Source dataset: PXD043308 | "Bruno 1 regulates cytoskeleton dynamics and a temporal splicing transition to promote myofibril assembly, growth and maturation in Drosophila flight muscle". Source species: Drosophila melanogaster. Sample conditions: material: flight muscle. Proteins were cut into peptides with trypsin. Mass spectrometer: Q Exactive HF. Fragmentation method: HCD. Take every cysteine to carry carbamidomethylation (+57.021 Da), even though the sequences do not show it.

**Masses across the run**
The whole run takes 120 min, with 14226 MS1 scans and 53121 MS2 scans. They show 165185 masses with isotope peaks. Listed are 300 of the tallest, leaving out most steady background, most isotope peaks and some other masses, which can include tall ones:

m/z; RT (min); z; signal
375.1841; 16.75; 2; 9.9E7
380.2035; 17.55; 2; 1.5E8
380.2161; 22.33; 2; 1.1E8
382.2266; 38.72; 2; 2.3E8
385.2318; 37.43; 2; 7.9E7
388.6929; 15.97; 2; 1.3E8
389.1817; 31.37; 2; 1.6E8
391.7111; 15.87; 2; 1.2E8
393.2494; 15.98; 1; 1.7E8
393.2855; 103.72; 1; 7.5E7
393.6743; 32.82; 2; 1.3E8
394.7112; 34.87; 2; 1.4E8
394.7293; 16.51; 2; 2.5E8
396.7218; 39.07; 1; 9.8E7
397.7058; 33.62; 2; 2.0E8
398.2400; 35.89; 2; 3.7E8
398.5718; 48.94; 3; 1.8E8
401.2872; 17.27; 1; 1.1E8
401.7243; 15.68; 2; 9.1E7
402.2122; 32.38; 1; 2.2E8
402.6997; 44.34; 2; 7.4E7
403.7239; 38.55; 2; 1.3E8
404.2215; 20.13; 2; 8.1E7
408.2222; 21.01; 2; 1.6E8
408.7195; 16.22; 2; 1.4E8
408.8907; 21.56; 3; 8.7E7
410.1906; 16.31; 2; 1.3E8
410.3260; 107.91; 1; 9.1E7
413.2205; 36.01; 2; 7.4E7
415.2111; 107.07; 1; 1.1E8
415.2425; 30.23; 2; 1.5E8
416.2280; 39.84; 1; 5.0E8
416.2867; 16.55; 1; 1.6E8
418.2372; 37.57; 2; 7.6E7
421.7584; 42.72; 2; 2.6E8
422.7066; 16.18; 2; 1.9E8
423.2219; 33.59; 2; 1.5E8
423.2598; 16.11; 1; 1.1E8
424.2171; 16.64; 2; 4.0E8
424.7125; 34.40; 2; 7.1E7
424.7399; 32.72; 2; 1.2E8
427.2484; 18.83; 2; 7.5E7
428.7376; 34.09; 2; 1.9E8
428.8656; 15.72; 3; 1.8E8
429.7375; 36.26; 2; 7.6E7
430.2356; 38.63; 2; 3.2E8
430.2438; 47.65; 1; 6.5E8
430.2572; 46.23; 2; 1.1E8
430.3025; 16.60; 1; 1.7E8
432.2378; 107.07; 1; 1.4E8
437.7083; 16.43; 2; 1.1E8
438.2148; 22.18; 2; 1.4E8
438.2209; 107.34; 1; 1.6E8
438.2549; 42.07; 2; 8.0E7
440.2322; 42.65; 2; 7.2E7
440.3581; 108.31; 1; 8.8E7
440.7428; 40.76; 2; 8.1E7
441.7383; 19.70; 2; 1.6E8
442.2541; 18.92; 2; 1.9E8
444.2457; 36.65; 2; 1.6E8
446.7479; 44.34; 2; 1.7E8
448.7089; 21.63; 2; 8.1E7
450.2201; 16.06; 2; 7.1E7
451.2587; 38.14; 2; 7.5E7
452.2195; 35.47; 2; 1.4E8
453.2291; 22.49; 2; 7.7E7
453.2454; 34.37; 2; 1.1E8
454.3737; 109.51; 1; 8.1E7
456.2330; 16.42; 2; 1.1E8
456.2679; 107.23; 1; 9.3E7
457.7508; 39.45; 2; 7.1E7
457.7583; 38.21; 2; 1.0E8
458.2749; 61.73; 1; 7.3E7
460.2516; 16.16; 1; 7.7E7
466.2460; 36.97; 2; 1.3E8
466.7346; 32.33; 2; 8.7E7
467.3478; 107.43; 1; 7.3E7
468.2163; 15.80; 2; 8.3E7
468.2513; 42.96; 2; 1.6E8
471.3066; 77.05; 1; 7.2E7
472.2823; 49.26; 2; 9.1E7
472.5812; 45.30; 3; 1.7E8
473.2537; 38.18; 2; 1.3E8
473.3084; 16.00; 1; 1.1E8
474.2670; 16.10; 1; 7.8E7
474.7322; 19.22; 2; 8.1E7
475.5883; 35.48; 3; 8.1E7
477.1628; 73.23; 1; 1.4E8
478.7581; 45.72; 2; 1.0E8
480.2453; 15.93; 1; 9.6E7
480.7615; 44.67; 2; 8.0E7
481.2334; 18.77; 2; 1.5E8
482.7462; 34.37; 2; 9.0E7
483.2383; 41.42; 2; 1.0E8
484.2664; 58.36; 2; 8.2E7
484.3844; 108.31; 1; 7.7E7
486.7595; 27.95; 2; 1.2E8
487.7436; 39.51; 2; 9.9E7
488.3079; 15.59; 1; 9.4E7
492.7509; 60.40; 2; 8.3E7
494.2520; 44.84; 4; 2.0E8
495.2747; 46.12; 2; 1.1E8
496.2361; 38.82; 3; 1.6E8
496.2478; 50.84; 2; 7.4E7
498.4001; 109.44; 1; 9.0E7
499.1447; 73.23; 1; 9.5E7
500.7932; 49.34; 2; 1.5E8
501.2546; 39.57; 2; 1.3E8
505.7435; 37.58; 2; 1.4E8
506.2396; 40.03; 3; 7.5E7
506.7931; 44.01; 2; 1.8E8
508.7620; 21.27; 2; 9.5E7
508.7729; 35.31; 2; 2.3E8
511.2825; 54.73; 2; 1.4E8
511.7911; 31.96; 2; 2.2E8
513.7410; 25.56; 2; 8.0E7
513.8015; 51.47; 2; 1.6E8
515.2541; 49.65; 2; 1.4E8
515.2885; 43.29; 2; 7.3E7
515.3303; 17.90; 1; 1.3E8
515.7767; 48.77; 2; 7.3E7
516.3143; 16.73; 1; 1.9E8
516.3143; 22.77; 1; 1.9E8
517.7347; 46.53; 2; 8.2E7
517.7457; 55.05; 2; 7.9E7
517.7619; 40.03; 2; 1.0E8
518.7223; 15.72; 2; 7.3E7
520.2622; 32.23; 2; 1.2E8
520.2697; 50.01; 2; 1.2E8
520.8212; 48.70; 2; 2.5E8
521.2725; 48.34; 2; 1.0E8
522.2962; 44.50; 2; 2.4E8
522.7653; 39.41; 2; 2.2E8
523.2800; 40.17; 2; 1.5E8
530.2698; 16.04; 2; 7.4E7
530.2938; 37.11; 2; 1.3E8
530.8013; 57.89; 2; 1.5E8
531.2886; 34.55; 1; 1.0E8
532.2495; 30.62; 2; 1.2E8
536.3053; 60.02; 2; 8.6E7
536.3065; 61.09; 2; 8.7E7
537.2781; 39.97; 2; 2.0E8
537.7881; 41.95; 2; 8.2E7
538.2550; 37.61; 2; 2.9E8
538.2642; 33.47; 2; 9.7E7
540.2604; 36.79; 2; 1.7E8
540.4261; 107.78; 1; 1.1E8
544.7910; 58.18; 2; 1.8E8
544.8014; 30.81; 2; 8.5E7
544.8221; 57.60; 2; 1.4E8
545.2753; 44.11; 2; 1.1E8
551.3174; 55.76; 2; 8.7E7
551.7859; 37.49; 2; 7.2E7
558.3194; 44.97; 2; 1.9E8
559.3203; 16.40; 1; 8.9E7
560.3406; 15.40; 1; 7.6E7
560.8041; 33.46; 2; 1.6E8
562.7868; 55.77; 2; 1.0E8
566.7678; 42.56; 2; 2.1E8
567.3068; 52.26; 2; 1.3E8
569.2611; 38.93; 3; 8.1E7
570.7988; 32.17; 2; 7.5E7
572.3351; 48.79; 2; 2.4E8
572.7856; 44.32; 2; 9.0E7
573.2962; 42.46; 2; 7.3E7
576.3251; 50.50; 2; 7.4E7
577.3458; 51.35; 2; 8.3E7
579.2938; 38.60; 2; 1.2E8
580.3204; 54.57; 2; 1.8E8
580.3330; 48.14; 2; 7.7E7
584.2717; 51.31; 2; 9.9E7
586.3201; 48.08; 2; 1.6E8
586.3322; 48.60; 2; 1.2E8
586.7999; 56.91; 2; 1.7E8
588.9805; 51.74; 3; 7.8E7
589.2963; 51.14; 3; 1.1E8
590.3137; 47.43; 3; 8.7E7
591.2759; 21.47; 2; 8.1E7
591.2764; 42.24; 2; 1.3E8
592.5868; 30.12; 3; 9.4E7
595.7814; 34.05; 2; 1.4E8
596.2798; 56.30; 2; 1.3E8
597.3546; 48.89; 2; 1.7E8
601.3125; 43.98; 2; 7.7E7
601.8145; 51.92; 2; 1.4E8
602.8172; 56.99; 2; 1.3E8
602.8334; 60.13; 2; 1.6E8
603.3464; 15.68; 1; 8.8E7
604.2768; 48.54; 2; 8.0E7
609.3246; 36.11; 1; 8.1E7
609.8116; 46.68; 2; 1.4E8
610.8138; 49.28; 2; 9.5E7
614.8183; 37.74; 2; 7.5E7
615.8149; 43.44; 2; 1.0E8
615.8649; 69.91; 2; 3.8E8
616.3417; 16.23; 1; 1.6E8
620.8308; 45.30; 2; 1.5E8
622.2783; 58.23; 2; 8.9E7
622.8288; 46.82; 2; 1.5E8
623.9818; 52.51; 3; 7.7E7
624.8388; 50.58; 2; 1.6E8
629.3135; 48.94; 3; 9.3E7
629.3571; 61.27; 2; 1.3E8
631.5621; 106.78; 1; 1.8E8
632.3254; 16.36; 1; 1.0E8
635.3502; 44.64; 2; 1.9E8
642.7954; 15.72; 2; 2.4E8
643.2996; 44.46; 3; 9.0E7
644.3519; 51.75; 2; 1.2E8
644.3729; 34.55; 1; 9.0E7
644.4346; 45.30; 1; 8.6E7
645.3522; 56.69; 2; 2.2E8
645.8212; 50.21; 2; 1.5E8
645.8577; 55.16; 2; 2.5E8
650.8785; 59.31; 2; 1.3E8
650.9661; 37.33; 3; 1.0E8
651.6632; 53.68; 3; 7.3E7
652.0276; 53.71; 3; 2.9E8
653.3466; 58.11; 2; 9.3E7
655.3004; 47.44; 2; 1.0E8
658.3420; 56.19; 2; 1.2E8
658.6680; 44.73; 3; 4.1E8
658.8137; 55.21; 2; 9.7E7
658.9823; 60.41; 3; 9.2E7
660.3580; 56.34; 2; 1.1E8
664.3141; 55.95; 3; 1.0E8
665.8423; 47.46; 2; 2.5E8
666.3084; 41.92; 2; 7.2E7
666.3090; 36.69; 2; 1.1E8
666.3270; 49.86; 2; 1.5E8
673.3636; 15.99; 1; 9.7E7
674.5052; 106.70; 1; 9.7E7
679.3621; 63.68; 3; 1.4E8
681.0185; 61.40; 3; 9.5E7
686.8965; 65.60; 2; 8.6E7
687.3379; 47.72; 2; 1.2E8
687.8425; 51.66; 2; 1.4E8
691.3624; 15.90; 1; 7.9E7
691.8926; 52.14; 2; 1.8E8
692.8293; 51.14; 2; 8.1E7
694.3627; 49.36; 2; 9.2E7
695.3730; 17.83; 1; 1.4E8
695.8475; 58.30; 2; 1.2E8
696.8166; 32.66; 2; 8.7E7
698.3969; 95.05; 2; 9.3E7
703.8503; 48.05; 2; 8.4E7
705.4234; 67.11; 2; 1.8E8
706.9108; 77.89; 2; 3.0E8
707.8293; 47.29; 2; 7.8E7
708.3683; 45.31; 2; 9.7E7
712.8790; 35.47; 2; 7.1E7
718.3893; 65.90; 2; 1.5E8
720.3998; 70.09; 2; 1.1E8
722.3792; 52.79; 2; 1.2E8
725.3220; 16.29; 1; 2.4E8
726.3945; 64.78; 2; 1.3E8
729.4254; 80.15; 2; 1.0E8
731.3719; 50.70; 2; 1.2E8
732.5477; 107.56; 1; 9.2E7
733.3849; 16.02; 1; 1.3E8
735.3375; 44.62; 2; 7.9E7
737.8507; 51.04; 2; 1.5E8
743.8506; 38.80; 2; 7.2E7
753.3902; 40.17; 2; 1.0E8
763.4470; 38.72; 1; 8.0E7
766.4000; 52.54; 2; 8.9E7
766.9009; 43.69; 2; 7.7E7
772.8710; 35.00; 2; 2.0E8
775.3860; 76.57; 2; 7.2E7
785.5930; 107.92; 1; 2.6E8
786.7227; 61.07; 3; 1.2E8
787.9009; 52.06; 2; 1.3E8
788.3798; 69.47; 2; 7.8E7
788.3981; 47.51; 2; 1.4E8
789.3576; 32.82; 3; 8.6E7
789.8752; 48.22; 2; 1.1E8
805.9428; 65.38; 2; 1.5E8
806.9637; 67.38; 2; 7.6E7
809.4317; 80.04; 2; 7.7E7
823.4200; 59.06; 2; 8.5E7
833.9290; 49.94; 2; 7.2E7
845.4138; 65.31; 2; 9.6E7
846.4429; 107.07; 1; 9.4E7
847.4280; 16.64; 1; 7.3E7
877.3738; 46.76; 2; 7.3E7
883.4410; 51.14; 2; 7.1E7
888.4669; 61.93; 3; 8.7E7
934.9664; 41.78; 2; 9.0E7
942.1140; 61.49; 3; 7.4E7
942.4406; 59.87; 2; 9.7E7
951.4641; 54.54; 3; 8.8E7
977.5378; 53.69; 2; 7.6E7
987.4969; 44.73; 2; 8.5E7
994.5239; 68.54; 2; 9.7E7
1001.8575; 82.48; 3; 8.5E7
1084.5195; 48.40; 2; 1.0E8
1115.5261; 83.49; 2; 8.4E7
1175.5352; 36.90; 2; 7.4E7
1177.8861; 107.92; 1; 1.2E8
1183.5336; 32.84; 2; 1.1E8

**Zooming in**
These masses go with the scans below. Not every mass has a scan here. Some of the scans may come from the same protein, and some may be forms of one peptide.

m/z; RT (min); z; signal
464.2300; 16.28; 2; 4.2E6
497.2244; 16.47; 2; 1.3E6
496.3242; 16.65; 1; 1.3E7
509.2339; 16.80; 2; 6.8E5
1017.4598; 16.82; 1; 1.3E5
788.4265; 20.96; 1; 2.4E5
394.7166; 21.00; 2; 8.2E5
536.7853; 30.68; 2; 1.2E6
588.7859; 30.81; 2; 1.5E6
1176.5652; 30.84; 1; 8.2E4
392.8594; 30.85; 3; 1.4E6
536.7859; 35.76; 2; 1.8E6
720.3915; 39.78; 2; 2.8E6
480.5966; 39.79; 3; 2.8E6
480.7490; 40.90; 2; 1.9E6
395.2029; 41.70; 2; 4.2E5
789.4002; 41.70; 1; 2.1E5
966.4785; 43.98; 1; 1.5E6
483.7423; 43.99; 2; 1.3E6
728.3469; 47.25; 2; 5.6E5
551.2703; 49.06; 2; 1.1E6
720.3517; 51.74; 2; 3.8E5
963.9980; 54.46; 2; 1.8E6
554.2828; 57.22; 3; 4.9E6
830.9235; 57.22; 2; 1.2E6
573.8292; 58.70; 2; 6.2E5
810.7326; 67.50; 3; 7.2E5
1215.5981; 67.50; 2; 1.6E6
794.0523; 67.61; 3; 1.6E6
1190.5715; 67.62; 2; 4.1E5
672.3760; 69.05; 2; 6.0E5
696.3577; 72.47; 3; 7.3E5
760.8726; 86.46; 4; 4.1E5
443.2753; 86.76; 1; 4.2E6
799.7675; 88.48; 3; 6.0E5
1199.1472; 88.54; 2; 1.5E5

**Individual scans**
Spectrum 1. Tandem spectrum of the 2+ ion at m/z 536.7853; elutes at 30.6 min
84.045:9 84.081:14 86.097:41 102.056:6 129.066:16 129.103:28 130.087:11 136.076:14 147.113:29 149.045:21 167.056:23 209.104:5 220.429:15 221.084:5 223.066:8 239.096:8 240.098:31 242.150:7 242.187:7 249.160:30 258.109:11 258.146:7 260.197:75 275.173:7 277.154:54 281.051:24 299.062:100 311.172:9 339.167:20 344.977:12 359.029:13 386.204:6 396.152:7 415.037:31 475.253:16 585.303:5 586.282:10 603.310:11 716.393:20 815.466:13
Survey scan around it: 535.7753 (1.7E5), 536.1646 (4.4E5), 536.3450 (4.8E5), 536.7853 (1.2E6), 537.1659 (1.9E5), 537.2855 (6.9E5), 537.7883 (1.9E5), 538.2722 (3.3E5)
Best match: EQVLQAEQK
Confidence: confident
From: Mitochondrial proton/calcium exchanger protein (Letm1, P91927)
Ions assigned:
84.045 → immonium E-H2O
84.081 → immonium K-NH3
86.097 → immonium L/I
102.056 → a1+
129.103 → y1-H2O+
130.087 → y1-NH3+
147.113 → y1+
240.098 → b2-H2O+
258.109 → b2+
258.146 → y2-NH3+
275.173 → y2+
339.167 → b3-H2O+
386.204 → y3-H2O+
475.253 → y4+
585.303 → y5-H2O+
586.282 → y5-NH3+
603.310 → y5+
716.393 → y6+
815.466 → y7+

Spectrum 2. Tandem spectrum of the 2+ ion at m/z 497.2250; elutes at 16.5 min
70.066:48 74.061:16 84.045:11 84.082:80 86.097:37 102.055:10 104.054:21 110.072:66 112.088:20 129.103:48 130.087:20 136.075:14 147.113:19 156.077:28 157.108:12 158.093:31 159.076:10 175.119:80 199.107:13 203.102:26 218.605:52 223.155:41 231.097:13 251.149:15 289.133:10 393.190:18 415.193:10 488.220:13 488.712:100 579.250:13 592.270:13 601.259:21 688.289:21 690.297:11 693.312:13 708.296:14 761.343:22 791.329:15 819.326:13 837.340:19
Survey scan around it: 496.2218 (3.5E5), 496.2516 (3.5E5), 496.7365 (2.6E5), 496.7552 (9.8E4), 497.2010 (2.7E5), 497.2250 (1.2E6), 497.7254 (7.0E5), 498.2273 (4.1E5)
Best match: REEGESMR
Confidence: confident
From: Large ribosomal subunit protein mL46 (mRpL46, Q9W086)
Ions assigned:
84.045 → immonium E-H2O
102.055 → immonium E
104.054 → immonium M
112.088 → immonium R-NH3
157.108 → y1-H2O+
158.093 → y1-NH3+
175.119 → y1+
289.133 → y2-NH3+
393.190 → y3+
415.193 → b3+
488.220 → precursor-H2O++
488.712 → precursor-NH3++
579.250 → y5+
601.259 → b5+
688.289 → b6+
708.296 → y6+
791.329 → a7+
819.326 → b7+
837.340 → y7+

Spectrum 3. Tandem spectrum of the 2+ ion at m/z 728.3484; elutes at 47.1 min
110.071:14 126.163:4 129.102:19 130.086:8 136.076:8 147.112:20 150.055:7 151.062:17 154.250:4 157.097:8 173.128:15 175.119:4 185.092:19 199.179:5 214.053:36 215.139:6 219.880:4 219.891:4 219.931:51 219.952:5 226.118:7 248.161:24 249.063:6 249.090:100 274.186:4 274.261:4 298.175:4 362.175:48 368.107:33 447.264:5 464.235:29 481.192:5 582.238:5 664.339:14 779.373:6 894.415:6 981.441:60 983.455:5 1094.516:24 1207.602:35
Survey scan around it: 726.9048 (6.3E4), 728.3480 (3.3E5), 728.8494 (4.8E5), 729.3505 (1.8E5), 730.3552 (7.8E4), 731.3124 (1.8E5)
Best match: TM[Oxidation]LISDDSITTDK
Confidence: confident
From: Mitochondrial proton/calcium exchanger protein (Letm1, P91927)
Ions assigned:
129.102 → y1-H2O+
130.086 → y1-NH3+
147.112 → y1+
185.092 → b2-CH4SO+
215.139 → int. IT
249.090 → b2+
298.175 → b3-CH4SO+
362.175 → b3+
464.235 → y4+
664.339 → y6+
779.373 → y7+
894.415 → y8+
981.441 → y9+
1094.516 → y10+
1207.602 → y11+

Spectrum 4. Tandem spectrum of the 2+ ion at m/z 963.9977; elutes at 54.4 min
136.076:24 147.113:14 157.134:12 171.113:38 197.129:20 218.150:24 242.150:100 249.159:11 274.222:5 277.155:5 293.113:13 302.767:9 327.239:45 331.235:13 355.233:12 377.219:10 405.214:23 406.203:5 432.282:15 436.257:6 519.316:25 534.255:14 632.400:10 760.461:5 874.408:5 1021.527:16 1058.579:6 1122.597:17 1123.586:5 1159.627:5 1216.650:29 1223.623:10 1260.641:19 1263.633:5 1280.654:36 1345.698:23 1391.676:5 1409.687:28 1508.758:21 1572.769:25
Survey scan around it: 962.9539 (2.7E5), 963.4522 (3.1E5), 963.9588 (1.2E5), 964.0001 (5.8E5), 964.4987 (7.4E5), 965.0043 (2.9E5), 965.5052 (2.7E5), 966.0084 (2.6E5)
Best match: IGAIYEGTTNM[Oxidation]QLSTIAK
Confidence: confident
From: Short/branched chain specific acyl-CoA dehydrogenase, mitochondrial (GH07925p, Q9VVU1)
Ions assigned:
136.076 → immonium Y
147.113 → y1+
171.113 → b2+
218.150 → y2+
242.150 → b3+
249.159 → int. IY-CO
277.155 → int. IY
293.113 → int. YE
327.239 → a4+
331.235 → y3+
355.233 → b4+
405.214 → int. GAIY
432.282 → y4+
519.316 → y5+
632.400 → y6+
760.461 → y7+
1021.527 → y9+
1058.579 → y10-CH4SO+
1122.597 → y10+
1159.627 → y11-CH4SO+
1216.650 → y12-CH4SO+
1223.623 → y11+
1263.633 → y12-NH3+
1280.654 → y12+
1345.698 → y13-CH4SO+
1409.687 → y13+
1508.758 → y14-CH4SO+
1572.769 → y14+

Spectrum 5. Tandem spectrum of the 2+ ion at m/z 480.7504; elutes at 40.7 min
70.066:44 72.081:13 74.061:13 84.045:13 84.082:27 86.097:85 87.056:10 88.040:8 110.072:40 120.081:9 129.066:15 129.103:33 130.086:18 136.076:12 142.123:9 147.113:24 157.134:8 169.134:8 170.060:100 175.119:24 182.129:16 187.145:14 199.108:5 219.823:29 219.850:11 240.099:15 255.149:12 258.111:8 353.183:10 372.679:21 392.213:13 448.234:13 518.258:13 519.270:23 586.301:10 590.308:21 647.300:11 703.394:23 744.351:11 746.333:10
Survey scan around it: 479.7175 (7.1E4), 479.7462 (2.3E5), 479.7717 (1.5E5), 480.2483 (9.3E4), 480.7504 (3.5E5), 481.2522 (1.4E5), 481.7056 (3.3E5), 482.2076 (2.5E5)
Best match: EQLAALCR
Confidence: confident
From: Mitochondrial proton/calcium exchanger protein (Letm1, P91927)
Ions assigned:
84.045 → immonium E-H2O
86.097 → immonium L/I
175.119 → y1+
240.099 → b2-H2O+
258.111 → b2+
353.183 → b3-H2O+
448.234 → y3+
519.270 → y4+
590.308 → y5+
703.394 → y6+

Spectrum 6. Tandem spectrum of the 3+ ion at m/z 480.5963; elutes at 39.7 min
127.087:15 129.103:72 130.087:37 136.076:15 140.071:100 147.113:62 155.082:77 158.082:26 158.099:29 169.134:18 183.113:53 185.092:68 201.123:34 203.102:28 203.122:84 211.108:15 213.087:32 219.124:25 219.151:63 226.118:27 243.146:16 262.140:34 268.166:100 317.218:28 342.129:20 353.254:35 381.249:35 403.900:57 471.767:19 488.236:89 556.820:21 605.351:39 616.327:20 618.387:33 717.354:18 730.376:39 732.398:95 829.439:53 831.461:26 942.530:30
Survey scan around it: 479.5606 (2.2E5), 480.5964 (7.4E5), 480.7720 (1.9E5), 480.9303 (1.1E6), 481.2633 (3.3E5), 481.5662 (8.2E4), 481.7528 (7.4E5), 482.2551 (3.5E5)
Best match: ETPGLIVNKPEDK
Confidence: confident
From: Short/branched chain specific acyl-CoA dehydrogenase, mitochondrial (GH07925p, Q9VVU1)
Ions assigned:
129.103 → y1-H2O+
130.087 → y1-NH3+
147.113 → y1+
203.102 → a2+
213.087 → b2-H2O+
262.140 → y2+
268.166 → int. PGL
342.129 → int. PED
381.249 → int. PGLI
403.900 → y11+++
471.767 → y8++
488.236 → y4+
556.820 → y10++
605.351 → y11++
616.327 → y5+
730.376 → y6+
829.439 → y7+
942.530 → y8+

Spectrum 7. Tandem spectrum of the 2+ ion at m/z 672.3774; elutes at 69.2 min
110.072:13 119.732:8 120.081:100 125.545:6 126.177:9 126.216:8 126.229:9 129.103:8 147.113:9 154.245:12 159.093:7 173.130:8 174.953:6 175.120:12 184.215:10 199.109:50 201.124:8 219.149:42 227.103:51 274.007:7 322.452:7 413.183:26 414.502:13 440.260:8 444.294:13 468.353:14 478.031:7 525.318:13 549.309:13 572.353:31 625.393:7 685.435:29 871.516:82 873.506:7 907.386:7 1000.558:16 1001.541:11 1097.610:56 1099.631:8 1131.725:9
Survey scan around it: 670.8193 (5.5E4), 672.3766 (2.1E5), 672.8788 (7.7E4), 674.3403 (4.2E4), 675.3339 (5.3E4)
Best match: FVPEWIQLGVR
Confidence: confident
From: Betaine-homocysteine S-methyltransferase (Bhmt, Q9VJ31)
Ions assigned:
120.081 → immonium F
159.093 → immonium W
175.120 → y1+
199.109 → int. PE-CO
219.149 → a2+
227.103 → int. PE
413.183 → int. PEW
444.294 → y4+
549.309 → y9++
572.353 → y5+
685.435 → y6+
871.516 → y7+
1000.558 → y8+
1097.610 → y9+

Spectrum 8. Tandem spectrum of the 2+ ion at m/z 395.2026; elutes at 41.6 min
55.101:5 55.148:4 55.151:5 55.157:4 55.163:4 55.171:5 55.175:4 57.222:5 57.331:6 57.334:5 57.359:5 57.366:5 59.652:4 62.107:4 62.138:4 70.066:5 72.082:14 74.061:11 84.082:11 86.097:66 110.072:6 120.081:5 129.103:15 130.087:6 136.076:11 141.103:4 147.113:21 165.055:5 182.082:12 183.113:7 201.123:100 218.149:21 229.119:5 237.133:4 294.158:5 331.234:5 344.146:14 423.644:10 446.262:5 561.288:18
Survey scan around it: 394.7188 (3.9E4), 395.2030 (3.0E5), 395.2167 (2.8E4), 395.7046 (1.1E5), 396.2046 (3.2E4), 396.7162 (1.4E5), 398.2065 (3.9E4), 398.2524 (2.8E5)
Best match: DLDDLAK
Confidence: confident
From: Mitochondrial proton/calcium exchanger protein (Letm1, P91927)
Ions assigned:
84.082 → immonium K-NH3
86.097 → immonium L/I
129.103 → y1-H2O+
130.087 → y1-NH3+
147.113 → y1+
201.123 → a2+
218.149 → y2+
229.119 → b2+
331.234 → y3+
344.146 → b3+
446.262 → y4+
561.288 → y5+

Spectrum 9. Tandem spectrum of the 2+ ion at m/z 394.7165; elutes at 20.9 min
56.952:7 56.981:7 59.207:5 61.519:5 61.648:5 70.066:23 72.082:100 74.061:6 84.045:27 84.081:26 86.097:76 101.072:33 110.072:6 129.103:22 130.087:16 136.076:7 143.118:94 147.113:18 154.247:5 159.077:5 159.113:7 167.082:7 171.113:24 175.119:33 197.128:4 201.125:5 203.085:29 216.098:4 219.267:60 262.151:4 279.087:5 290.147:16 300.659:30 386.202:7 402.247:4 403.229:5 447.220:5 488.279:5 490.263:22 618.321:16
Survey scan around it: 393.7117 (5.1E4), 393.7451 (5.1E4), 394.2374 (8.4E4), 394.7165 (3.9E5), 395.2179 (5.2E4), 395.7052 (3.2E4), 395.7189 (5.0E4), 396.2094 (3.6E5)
Best match: AVQSIDR
Confidence: confident
From: Mitochondrial proton/calcium exchanger protein (Letm1, P91927)
Ions assigned:
72.082 → immonium V
84.045 → immonium Q-NH3
86.097 → immonium L/I
101.072 → immonium Q
143.118 → a2+
171.113 → b2+
175.119 → y1+
201.125 → int. SI
216.098 → int. QS
290.147 → y2+
300.659 → y5-H2O++
386.202 → b4+
403.229 → y3+
490.263 → y4+
618.321 → y5+

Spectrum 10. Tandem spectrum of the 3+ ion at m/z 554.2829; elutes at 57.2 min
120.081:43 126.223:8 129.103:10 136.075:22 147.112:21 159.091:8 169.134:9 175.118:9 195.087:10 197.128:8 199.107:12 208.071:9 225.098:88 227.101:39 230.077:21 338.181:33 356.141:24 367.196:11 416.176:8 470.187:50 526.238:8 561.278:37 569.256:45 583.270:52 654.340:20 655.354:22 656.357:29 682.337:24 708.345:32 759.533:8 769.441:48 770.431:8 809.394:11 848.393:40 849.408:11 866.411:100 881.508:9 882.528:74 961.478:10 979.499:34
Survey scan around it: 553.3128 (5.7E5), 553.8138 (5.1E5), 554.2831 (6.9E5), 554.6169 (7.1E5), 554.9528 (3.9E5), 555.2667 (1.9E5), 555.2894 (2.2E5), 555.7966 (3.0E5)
Best match: VPEENILGTFGHGYK
Confidence: confident
From: Short/branched chain specific acyl-CoA dehydrogenase, mitochondrial (GH07925p, Q9VVU1)
Ions assigned:
120.081 → immonium F
129.103 → y1-H2O+
136.075 → immonium Y
147.112 → y1+
169.134 → a2+
195.087 → int. GH
197.128 → b2+
199.107 → int. PE-CO
227.101 → int. PE
356.141 → int. PEE
367.196 → y3+
470.187 → int. PEEN
561.278 → y5+
569.256 → b5+
583.270 → int. PEENI
654.340 → a6+
682.337 → b6+
708.345 → y6+
809.394 → y7+
848.393 → y8-H2O+
866.411 → y8+
961.478 → y9-H2O+
979.499 → y9+

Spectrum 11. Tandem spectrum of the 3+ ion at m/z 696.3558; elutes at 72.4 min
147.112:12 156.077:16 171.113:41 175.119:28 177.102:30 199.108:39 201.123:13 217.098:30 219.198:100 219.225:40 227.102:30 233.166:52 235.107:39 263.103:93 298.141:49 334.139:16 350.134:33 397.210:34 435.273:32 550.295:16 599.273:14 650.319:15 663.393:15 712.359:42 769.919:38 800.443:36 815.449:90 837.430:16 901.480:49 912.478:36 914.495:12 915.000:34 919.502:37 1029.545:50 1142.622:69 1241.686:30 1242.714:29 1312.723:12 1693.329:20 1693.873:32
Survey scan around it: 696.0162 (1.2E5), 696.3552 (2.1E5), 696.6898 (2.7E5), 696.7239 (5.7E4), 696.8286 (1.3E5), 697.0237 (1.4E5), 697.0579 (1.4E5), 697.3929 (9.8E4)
Best match: FDATNPEAVIQTHLDFLR
Confidence: confident
From: Betaine-homocysteine S-methyltransferase (Bhmt, Q9VJ31)
Ions assigned:
175.119 → y1+
235.107 → a2+
263.103 → b2+
298.141 → int. PEA
334.139 → b3+
397.210 → int. PEAV
435.273 → y3+
550.295 → y4+
663.393 → y5+
769.919 → y13++
800.443 → y6+
901.480 → y7+
1029.545 → y8+
1142.622 → y9+
1241.686 → y10+
1312.723 → y11+

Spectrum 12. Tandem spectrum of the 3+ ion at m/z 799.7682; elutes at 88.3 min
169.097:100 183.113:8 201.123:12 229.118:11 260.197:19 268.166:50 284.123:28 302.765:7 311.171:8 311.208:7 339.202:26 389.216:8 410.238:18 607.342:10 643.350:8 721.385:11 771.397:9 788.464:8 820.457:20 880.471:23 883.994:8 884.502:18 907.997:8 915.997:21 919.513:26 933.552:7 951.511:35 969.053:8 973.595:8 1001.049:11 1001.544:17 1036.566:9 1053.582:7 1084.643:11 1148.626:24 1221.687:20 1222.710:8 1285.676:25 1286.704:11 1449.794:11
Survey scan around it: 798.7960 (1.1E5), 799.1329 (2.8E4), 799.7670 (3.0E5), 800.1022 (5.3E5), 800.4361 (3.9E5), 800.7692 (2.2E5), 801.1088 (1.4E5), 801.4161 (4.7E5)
Best match: IDPAVAAFVDIHNTLVNSLM[Oxidation]IK
Confidence: confident
From: Short/branched chain specific acyl-CoA dehydrogenase, mitochondrial (GH07925p, Q9VVU1)
Ions assigned:
201.123 → a2+
229.118 → b2+
260.197 → y2+
268.166 → int. PAV
284.123 → int. DPA
339.202 → int. PAVA
389.216 → int. VAAF
410.238 → int. PAVAA
607.342 → y5+
643.350 → y11++
721.385 → y6+
820.457 → y7+
880.471 → y15++
883.994 → y16-CH4SO++
884.502 → b9+
915.997 → y16++
919.513 → y17-CH4SO++
933.552 → y8+
951.511 → y17++
1001.049 → y18++
1001.544 → y18++ isotope
1036.566 → y19++
1084.643 → y10-CH4SO+
1148.626 → y10+
1221.687 → y11-CH4SO+
1285.676 → y11+

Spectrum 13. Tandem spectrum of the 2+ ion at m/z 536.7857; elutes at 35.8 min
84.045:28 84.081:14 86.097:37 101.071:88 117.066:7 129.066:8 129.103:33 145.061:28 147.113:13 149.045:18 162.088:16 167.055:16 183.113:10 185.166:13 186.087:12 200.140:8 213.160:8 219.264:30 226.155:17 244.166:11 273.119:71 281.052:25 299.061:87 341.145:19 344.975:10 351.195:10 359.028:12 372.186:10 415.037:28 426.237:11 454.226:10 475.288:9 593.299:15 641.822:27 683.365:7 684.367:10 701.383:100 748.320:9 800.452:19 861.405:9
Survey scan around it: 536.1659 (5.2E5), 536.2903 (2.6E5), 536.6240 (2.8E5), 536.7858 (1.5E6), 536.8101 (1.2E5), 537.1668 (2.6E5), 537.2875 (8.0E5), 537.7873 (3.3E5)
Best match: SGQVPENLTK
Confidence: confident
From: Large ribosomal subunit protein mL46 (mRpL46, Q9W086)
Ions assigned:
84.045 → immonium E-H2O
84.081 → immonium K-NH3
86.097 → immonium L/I
101.071 → immonium Q
117.066 → a2+
129.103 → y1-H2O+
145.061 → b2+
147.113 → y1+
273.119 → b3+
341.145 → int. PEN
351.195 → y6++
372.186 → b4+
475.288 → y4+
701.383 → y6+
800.452 → y7+

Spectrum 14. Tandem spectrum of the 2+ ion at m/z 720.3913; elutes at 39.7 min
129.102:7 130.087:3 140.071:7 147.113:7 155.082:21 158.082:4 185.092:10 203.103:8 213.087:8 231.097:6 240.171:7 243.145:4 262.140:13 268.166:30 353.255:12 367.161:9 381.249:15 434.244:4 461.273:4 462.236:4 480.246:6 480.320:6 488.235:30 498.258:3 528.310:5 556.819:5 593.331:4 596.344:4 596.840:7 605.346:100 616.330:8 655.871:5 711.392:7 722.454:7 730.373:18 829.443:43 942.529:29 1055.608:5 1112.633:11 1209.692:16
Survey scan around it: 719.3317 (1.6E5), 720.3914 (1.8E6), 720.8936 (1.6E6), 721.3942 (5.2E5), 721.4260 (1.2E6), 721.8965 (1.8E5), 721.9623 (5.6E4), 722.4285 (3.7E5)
Same neutral mass as scan 6, in a different charge state and at about the same time. Recurring here: that scan's y2+, y4+, y5+, y6+, y7+, y8+, y10++ and y11++.
Best match: ETPGLIVNKPEDK
Confidence: confident
From: Short/branched chain specific acyl-CoA dehydrogenase, mitochondrial (GH07925p, Q9VVU1)
Ions assigned:
129.102 → y1-H2O+
130.087 → y1-NH3+
147.113 → y1+
155.082 → int. PG
203.103 → a2+
213.087 → b2-H2O+
231.097 → b2+
243.145 → int. NK
262.140 → y2+
268.166 → int. PGL
367.161 → b4-H2O+
381.249 → int. PGLI
480.246 → b5-H2O+
480.320 → int. PGLIV
488.235 → y4+
498.258 → b5+
528.310 → y9++
556.819 → y10++
593.331 → b6-H2O+
596.344 → y11-H2O++
605.346 → y11++
616.330 → y5+
655.871 → y12++
711.392 → precursor-H2O++
730.373 → y6+
829.443 → y7+
942.529 → y8+
1055.608 → y9+
1112.633 → y10+
1209.692 → y11+

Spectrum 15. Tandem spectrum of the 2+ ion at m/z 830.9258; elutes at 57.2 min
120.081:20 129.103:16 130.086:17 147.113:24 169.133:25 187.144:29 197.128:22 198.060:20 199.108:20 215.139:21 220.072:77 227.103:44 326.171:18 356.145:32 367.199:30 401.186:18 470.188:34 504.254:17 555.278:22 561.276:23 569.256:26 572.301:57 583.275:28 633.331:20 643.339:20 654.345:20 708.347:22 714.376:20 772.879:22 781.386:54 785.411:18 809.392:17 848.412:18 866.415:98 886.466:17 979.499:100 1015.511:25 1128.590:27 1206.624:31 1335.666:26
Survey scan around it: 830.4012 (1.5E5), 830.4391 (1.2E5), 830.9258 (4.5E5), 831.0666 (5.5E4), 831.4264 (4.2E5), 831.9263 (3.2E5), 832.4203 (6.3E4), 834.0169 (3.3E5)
The same neutral mass as scan 10, at another charge and at about the same time. Recurring here: scan 10's b5+, y1+, y3+, y5+, y6+, y7+, y8+ and y9+.
Best match: VPEENILGTFGHGYK
Confidence: probable
From: Short/branched chain specific acyl-CoA dehydrogenase, mitochondrial (GH07925p, Q9VVU1)
Ions assigned:
120.081 → immonium F
129.103 → y1-H2O+
130.086 → y1-NH3+
147.113 → y1+
169.133 → a2+
197.128 → b2+
199.108 → int. PE-CO
227.103 → int. PE
326.171 → b3+
356.145 → int. PEE
367.199 → y3+
470.188 → int. PEEN
504.254 → y4+
561.276 → y5+
569.256 → b5+
583.275 → int. PEENI
708.347 → y6+
772.879 → y14-NH3++
781.386 → y14++
809.392 → y7+
848.412 → y8-H2O+
866.415 → y8+
979.499 → y9+
1206.624 → y11+
1335.666 → y12+

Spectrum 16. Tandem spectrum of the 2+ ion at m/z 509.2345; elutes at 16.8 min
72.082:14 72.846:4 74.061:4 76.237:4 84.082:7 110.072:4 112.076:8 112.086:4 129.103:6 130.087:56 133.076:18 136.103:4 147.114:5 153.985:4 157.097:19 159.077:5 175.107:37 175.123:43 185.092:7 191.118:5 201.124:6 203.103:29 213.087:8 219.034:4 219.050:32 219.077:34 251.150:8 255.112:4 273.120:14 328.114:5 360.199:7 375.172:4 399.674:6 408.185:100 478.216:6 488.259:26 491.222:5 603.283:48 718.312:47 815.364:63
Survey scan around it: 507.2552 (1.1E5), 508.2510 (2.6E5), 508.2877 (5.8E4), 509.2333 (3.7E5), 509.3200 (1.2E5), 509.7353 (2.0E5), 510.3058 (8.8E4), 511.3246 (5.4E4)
Best match: TTPDDQANR
Confidence: confident
From: Large ribosomal subunit protein mL46 (mRpL46, Q9W086)
Ions assigned:
74.061 → a1+
112.086 → immonium R-NH3
175.107 → a2+
185.092 → b2-H2O+
203.103 → b2+
213.087 → int. PD
328.114 → int. PDD
360.199 → y3+
399.674 → y7-NH3++
408.185 → y7++
488.259 → y4+
603.283 → y5+
718.312 → y6+
815.364 → y7+

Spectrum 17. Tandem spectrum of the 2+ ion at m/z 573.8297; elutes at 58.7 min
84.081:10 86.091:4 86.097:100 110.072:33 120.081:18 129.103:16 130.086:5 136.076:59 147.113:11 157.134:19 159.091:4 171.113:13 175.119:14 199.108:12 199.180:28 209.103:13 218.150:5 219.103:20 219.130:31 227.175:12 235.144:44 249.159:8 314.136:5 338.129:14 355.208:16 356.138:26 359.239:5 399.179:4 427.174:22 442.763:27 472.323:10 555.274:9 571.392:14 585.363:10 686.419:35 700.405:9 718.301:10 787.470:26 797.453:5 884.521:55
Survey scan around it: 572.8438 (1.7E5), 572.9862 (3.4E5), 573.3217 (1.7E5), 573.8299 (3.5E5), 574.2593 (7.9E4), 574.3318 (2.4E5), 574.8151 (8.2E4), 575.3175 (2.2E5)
Best match: VYPTDVLAIR
Confidence: confident
From: Betaine-homocysteine S-methyltransferase (Bhmt, Q9VJ31)
Ions assigned:
86.097 → immonium L/I
136.076 → immonium Y
171.113 → int. PT-CO
175.119 → y1+
199.108 → int. PT
235.144 → a2+
314.136 → int. PTD
359.239 → y3+
442.763 → y8++
472.323 → y4+
571.392 → y5+
686.419 → y6+
787.470 → y7+
884.521 → y8+

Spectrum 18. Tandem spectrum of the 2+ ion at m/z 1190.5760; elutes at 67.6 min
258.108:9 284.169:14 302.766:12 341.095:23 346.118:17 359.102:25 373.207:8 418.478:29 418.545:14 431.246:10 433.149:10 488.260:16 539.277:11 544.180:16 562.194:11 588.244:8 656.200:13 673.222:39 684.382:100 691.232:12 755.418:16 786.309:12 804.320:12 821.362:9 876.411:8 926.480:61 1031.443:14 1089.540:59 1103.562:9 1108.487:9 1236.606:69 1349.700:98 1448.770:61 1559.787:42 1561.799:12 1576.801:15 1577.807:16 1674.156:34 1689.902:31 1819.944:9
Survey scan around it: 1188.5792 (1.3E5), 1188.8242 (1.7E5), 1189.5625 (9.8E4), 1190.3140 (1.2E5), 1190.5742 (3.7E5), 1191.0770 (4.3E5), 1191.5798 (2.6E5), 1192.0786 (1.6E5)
Best match: ESCGQELQVLFYGNAPVGFHK
Confidence: confident
From: Large ribosomal subunit protein mL46 (mRpL46, Q9W086)
Ions assigned:
258.108 → int. QE
284.169 → y2+
346.118 → int. CGQ
359.102 → b3-H2O+
431.246 → y3+
433.149 → int. SCGQ
488.260 → y4+
544.180 → b5-H2O+
562.194 → b5+
673.222 → b6-H2O+
684.382 → y6+
691.232 → b6+
755.418 → y7+
786.309 → b7-H2O+
804.320 → b7+
926.480 → y9+
1031.443 → b9+
1089.540 → y10+
1236.606 → y11+
1349.700 → y12+
1448.770 → y13+
1559.787 → y14-NH3+
1576.801 → y14+
1577.807 → y14+ isotope
1689.902 → y15+

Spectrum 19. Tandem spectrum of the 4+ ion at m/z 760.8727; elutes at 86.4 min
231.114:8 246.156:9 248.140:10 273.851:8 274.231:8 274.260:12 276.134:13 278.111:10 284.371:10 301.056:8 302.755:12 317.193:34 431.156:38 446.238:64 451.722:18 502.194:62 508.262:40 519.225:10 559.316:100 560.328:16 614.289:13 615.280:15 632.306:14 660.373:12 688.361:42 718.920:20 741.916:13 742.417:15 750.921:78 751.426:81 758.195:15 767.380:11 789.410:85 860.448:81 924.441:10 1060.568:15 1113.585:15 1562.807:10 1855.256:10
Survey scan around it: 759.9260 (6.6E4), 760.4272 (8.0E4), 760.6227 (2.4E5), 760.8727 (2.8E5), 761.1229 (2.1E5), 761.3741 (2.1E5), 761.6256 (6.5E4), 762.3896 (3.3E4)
Best match: QFGDAIYNFQSMQHQIATVATEIEAAR as its M+1 isotope
Confidence: probable
From: Short/branched chain specific acyl-CoA dehydrogenase, mitochondrial (GH07925p, Q9VVU1)
Ions assigned:
246.156 → y2+
248.140 → a2+
276.134 → b2+
278.111 → int. YN
317.193 → y3+
431.156 → b4-NH3+
446.238 → y4+
502.194 → b5-NH3+
519.225 → b5+
559.316 → y5+
614.289 → b6-H2O+
615.280 → b6-NH3+
632.306 → b6+
688.361 → y6+
789.410 → y7+
860.448 → y8+
1060.568 → y10+
1113.585 → y11-H2O+

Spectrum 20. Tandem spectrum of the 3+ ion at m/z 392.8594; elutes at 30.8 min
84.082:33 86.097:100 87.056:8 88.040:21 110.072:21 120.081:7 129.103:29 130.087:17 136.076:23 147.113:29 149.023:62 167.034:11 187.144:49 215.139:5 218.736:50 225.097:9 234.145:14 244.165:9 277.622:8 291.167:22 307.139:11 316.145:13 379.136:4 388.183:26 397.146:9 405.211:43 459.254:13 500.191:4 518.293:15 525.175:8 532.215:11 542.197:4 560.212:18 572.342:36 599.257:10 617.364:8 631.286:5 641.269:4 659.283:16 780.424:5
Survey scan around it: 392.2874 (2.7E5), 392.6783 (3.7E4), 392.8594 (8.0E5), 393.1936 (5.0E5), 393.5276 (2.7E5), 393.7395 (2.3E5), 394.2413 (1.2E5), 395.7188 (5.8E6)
Best match: DGSHYVINGSK
Confidence: confident
From: Short/branched chain specific acyl-CoA dehydrogenase, mitochondrial (GH07925p, Q9VVU1)
Ions assigned:
84.082 → immonium K-NH3
86.097 → immonium L/I
87.056 → immonium N
88.040 → a1+
110.072 → immonium H
129.103 → y1-H2O+
130.087 → y1-NH3+
136.076 → immonium Y
147.113 → y1+
225.097 → int. SH
234.145 → y2+
291.167 → y3+
379.136 → b4-H2O+
388.183 → y4-NH3+
397.146 → b4+
405.211 → y4+
518.293 → y5+
532.215 → a5+
542.197 → b5-H2O+
560.212 → b5+
617.364 → y6+
631.286 → a6+
641.269 → b6-H2O+
659.283 → b6+
780.424 → y7+

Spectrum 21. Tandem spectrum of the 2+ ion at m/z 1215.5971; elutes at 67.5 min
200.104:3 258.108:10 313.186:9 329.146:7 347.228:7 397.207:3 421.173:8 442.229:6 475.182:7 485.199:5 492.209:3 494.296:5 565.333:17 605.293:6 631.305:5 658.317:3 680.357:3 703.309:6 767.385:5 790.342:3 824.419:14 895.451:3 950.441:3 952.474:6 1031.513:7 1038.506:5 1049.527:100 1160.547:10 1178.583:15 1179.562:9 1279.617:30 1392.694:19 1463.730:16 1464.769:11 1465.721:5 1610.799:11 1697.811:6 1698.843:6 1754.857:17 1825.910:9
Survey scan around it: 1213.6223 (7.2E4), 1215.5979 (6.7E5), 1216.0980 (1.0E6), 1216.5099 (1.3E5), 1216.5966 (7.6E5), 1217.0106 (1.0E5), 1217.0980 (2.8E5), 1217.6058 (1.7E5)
Best match: LAQEYAGSFALTEPGAGSDAFSLK
Confidence: confident
From: Short/branched chain specific acyl-CoA dehydrogenase, mitochondrial (GH07925p, Q9VVU1)
Ions assigned:
200.104 → int. AQ
258.108 → int. QE
313.186 → b3+
329.146 → int. AQE
347.228 → y3+
421.173 → int. QEY
442.229 → b4+
485.199 → int. PGAGSD
492.209 → int. AQEY
494.296 → y4+
565.333 → y5+
605.293 → b5+
631.305 → y13-H2O++
658.317 → b6-H2O+
680.357 → y6+
767.385 → y7+
824.419 → y8+
895.451 → y9+
952.474 → y10+
1031.513 → y11-H2O+
1049.527 → y11+
1160.547 → y12-H2O+
1178.583 → y12+
1279.617 → y13+
1392.694 → y14+
1463.730 → y15+
1610.799 → y16+
1754.857 → y18+
1825.910 → y19+

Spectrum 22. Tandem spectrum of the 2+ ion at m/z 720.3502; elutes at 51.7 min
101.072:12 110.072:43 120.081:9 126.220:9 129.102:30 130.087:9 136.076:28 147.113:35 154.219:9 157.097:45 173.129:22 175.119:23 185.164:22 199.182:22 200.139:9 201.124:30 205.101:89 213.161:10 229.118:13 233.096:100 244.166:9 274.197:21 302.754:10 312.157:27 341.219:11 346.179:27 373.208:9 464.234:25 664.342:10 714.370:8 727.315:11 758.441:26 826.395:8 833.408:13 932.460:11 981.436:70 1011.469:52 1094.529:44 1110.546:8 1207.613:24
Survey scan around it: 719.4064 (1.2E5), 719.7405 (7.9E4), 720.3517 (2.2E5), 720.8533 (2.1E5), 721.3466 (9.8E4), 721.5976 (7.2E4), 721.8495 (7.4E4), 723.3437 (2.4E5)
Relative to scan 3, this peptide measures about 16.00 Da lighter. The peaks in common include scan 3's y1+, y4+, y6+, y9+, y10+ and y11+. Moved by the same mass: scan 3's b2+ to 233.096, b3+ to 346.179.
Best match: TMLISDDSITTDK
Confidence: confident
From: Mitochondrial proton/calcium exchanger protein (Letm1, P91927)
Ions assigned:
129.102 → y1-H2O+
130.087 → y1-NH3+
147.113 → y1+
173.129 → int. IS-CO
201.124 → int. IS
205.101 → a2+
233.096 → b2+
346.179 → b3+
464.234 → y4+
664.342 → y6+
981.436 → y9+
1094.529 → y10+
1207.613 → y11+

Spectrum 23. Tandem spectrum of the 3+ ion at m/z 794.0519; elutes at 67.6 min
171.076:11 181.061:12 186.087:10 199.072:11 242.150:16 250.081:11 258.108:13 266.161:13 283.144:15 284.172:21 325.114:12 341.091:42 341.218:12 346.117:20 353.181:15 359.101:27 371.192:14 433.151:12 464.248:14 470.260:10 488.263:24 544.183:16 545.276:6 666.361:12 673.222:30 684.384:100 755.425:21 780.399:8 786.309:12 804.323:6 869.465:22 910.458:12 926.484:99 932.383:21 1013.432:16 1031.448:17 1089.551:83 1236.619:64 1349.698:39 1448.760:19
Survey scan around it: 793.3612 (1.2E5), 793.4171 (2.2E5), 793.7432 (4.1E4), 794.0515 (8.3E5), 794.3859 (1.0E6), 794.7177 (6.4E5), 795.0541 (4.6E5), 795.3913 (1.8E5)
Same neutral mass as scan 18, at another charge and at about the same time. Recurring here: scan 18's y4+, y6+, y7+, y9+, y10+, y11+, y12+ and y13+.
Best match: ESCGQELQVLFYGNAPVGFHK
Confidence: confident
From: Large ribosomal subunit protein mL46 (mRpL46, Q9W086)
Ions assigned:
186.087 → int. GQ
199.072 → b2-H2O+
242.150 → int. LQ
258.108 → int. QE
266.161 → y2-H2O+
284.172 → y2+
341.218 → int. LQV
346.117 → int. CGQ
353.181 → int. QEL-H2O
359.101 → b3-H2O+
371.192 → int. QEL
433.151 → int. SCGQ
470.260 → int. ELQV
488.263 → y4+
544.183 → b5-H2O+
545.276 → y10++
673.222 → b6-H2O+
684.384 → y6+
755.425 → y7+
780.399 → y14-NH3++
786.309 → b7-H2O+
804.323 → b7+
869.465 → y8+
926.484 → y9+
932.383 → b8+
1013.432 → b9-H2O+
1031.448 → b9+
1089.551 → y10+
1236.619 → y11+
1349.698 → y12+
1448.760 → y13+

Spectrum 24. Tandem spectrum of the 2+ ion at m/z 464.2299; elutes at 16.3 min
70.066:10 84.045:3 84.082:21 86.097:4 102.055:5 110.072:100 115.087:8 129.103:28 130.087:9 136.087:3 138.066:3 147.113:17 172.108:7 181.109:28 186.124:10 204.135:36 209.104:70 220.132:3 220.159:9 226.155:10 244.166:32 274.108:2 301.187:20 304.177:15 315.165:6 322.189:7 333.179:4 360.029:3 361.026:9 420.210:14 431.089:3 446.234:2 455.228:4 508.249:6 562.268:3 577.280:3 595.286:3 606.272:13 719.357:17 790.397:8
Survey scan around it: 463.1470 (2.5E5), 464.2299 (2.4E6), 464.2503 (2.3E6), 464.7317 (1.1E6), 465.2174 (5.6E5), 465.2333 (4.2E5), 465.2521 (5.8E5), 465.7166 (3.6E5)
Best match: HAIGESEGK
Confidence: confident
From: Mitochondrial proton/calcium exchanger protein (Letm1, P91927)
Ions assigned:
84.045 → immonium E-H2O
84.082 → immonium K-NH3
86.097 → immonium L/I
102.055 → immonium E
110.072 → immonium H
129.103 → y1-H2O+
130.087 → y1-NH3+
147.113 → y1+
181.109 → a2+
186.124 → y2-H2O+
204.135 → y2+
209.104 → b2+
304.177 → b3-H2O+
315.165 → y3-H2O+
322.189 → b3+
333.179 → y3+
420.210 → y4+
455.228 → precursor-H2O++
508.249 → b5+
577.280 → b6-H2O+
595.286 → b6+
606.272 → y6+
719.357 → y7+
790.397 → y8+

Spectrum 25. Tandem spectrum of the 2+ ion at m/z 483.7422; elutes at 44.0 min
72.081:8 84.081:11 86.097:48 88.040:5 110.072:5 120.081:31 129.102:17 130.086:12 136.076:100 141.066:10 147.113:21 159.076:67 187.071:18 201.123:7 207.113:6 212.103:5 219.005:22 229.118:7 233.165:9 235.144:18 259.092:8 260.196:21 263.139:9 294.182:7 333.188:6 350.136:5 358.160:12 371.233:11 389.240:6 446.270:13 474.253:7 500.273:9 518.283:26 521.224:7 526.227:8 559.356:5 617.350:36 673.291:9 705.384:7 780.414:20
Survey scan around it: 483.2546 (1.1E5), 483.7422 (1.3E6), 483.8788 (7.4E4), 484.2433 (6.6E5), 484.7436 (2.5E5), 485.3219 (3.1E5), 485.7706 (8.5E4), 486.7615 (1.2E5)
Best match: DAYVEELK
Confidence: confident
From: Large ribosomal subunit protein mL46 (mRpL46, Q9W086)
Ions assigned:
72.081 → immonium V
84.081 → immonium K-NH3
86.097 → immonium L/I
88.040 → a1+
129.102 → y1-H2O+
130.086 → y1-NH3+
136.076 → immonium Y
147.113 → y1+
159.076 → a2+
187.071 → b2+
201.123 → int. VE-CO
229.118 → int. VE
235.144 → int. YV-CO
259.092 → int. EE
260.196 → y2+
263.139 → int. YV
350.136 → b3+
358.160 → int. VEE
371.233 → y3-H2O+
389.240 → y3+
500.273 → y4-H2O+
518.283 → y4+
521.224 → int. YVEE
617.350 → y5+
780.414 → y6+

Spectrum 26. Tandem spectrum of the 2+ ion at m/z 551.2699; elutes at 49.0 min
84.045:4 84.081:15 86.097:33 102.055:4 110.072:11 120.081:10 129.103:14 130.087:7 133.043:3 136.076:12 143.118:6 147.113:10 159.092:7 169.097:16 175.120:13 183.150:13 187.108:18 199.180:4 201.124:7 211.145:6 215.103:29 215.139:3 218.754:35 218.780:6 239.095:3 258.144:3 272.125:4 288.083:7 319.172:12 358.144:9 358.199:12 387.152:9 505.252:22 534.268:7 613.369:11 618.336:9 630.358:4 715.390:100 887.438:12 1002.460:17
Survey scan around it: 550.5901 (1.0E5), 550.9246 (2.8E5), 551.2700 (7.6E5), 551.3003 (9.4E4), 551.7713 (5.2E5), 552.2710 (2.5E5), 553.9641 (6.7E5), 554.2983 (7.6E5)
Best match: VDGDPLWGSR
Confidence: confident
From: Betaine-homocysteine S-methyltransferase (Bhmt, Q9VJ31)
Ions assigned:
86.097 → immonium L/I
159.092 → immonium W
175.120 → y1+
183.150 → int. PL-CO
187.108 → a2+
211.145 → int. PL
215.103 → b2+
272.125 → b3+
288.083 → int. DGD
319.172 → y3+
358.199 → y6++
387.152 → b4+
505.252 → y4+
618.336 → y5+
715.390 → y6+
887.438 → y8+
1002.460 → y9+

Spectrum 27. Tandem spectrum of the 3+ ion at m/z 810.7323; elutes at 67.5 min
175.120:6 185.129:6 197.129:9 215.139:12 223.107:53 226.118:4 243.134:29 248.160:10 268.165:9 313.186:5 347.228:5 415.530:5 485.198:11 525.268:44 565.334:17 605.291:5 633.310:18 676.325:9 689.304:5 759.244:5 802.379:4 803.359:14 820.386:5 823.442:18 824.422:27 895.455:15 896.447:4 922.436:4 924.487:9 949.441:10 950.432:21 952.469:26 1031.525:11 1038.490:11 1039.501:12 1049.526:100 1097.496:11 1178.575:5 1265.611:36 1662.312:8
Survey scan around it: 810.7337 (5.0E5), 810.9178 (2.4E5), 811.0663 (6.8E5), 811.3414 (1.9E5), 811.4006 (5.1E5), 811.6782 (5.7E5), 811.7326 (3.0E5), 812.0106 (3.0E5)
Same neutral mass as scan 21, in a different charge state and at about the same time. Shared peaks include scan 21's b5+, y3+, y5+, y8+, y9+, y10+, y11+ and y12+.
Best match: LAQEYAGSFALTEPGAGSDAFSLK
Confidence: confident
From: Short/branched chain specific acyl-CoA dehydrogenase, mitochondrial (GH07925p, Q9VVU1)
Ions assigned:
185.129 → b2+
197.129 → int. LT-H2O
215.139 → int. LT
226.118 → int. PGA
313.186 → b3+
347.228 → y3+
485.198 → int. PGAGSD
525.268 → y11++
565.334 → y5+
605.291 → b5+
676.325 → b6+
802.379 → b8-H2O+
803.359 → b8-NH3+
820.386 → b8+
824.422 → y8+
895.455 → y9+
949.441 → b9-H2O+
950.432 → b9-NH3+
952.469 → y10+
1031.525 → y11-H2O+
1038.490 → b10+
1039.501 → b10+ isotope
1049.526 → y11+
1178.575 → y12+

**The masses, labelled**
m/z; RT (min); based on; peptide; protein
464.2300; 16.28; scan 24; HAIGESEGK; Letm1
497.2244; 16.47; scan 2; REEGESMR; mRpL46
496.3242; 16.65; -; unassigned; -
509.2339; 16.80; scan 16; TTPDDQANR; mRpL46
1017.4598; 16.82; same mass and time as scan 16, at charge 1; TTPDDQANR; mRpL46
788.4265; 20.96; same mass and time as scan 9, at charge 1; AVQSIDR; Letm1
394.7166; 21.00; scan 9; AVQSIDR; Letm1
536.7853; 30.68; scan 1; EQVLQAEQK; Letm1
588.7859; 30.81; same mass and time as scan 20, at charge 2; DGSHYVINGSK; Short/branched chain specific acyl-CoA dehydrogenase, mitochondrial (Q9VVU1)
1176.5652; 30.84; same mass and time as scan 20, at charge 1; DGSHYVINGSK; Short/branched chain specific acyl-CoA dehydrogenase, mitochondrial (Q9VVU1)
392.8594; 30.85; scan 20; DGSHYVINGSK; Short/branched chain specific acyl-CoA dehydrogenase, mitochondrial (Q9VVU1)
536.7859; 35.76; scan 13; SGQVPENLTK; mRpL46
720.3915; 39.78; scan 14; ETPGLIVNKPEDK; Short/branched chain specific acyl-CoA dehydrogenase, mitochondrial (Q9VVU1)
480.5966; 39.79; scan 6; ETPGLIVNKPEDK; Short/branched chain specific acyl-CoA dehydrogenase, mitochondrial (Q9VVU1)
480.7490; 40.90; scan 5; EQLAALCR; Letm1
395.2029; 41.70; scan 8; DLDDLAK; Letm1
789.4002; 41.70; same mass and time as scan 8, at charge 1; DLDDLAK; Letm1
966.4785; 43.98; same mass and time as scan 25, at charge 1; DAYVEELK; mRpL46
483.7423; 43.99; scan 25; DAYVEELK; mRpL46
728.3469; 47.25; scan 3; TM[Oxidation]LISDDSITTDK; Letm1
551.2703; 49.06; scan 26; VDGDPLWGSR; Bhmt
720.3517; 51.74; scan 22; TMLISDDSITTDK; Letm1
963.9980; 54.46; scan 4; IGAIYEGTTNM[Oxidation]QLSTIAK; Short/branched chain specific acyl-CoA dehydrogenase, mitochondrial (Q9VVU1)
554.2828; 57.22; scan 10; VPEENILGTFGHGYK; Short/branched chain specific acyl-CoA dehydrogenase, mitochondrial (Q9VVU1)
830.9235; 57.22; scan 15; VPEENILGTFGHGYK; Short/branched chain specific acyl-CoA dehydrogenase, mitochondrial (Q9VVU1)
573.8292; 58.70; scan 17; VYPTDVLAIR; Bhmt
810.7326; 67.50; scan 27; LAQEYAGSFALTEPGAGSDAFSLK; Short/branched chain specific acyl-CoA dehydrogenase, mitochondrial (Q9VVU1)
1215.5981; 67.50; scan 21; LAQEYAGSFALTEPGAGSDAFSLK; Short/branched chain specific acyl-CoA dehydrogenase, mitochondrial (Q9VVU1)
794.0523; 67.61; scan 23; ESCGQELQVLFYGNAPVGFHK; mRpL46
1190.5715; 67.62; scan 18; ESCGQELQVLFYGNAPVGFHK; mRpL46
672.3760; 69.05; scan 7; FVPEWIQLGVR; Bhmt
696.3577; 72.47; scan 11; FDATNPEAVIQTHLDFLR; Bhmt
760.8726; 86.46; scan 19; QFGDAIYNFQSMQHQIATVATEIEAAR as its M+1 isotope; Short/branched chain specific acyl-CoA dehydrogenase, mitochondrial (Q9VVU1)
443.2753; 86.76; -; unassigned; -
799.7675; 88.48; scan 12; IDPAVAAFVDIHNTLVNSLM[Oxidation]IK; Short/branched chain specific acyl-CoA dehydrogenase, mitochondrial (Q9VVU1)
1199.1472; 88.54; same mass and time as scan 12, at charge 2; IDPAVAAFVDIHNTLVNSLM[Oxidation]IK; Short/branched chain specific acyl-CoA dehydrogenase, mitochondrial (Q9VVU1)

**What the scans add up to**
- Scans 1, 3, 5, 8, 9, 22 and 24: 6 peptides of Mitochondrial proton/calcium exchanger protein (Letm1, P91927). These scans cover residues 352-359, 448-460, 478-486, 715-721, 824-832 and 912-918 of its 1013 residues.
- Scans 2, 13, 16, 18, 23 and 25: 5 peptides of Large ribosomal subunit protein mL46 (mRpL46, Q9W086). These scans cover residues 105-112, 120-128, 161-168, 177-197 and 222-231 of its 258 residues.
- Scans 4, 6, 10, 12, 14, 15, 19, 20, 21 and 27: 7 peptides of Short/branched chain specific acyl-CoA dehydrogenase, mitochondrial (GH07925p, Q9VVU1). These scans cover residues 111-132, 146-169, 175-185, 220-232, 250-264, 301-327 and 389-406 of its 414 residues.
- Scans 7, 11, 17 and 26: 4 peptides of Betaine-homocysteine S-methyltransferase (Bhmt, Q9VJ31). These scans cover residues 33-60, 294-304 and 312-321 of its 331 residues.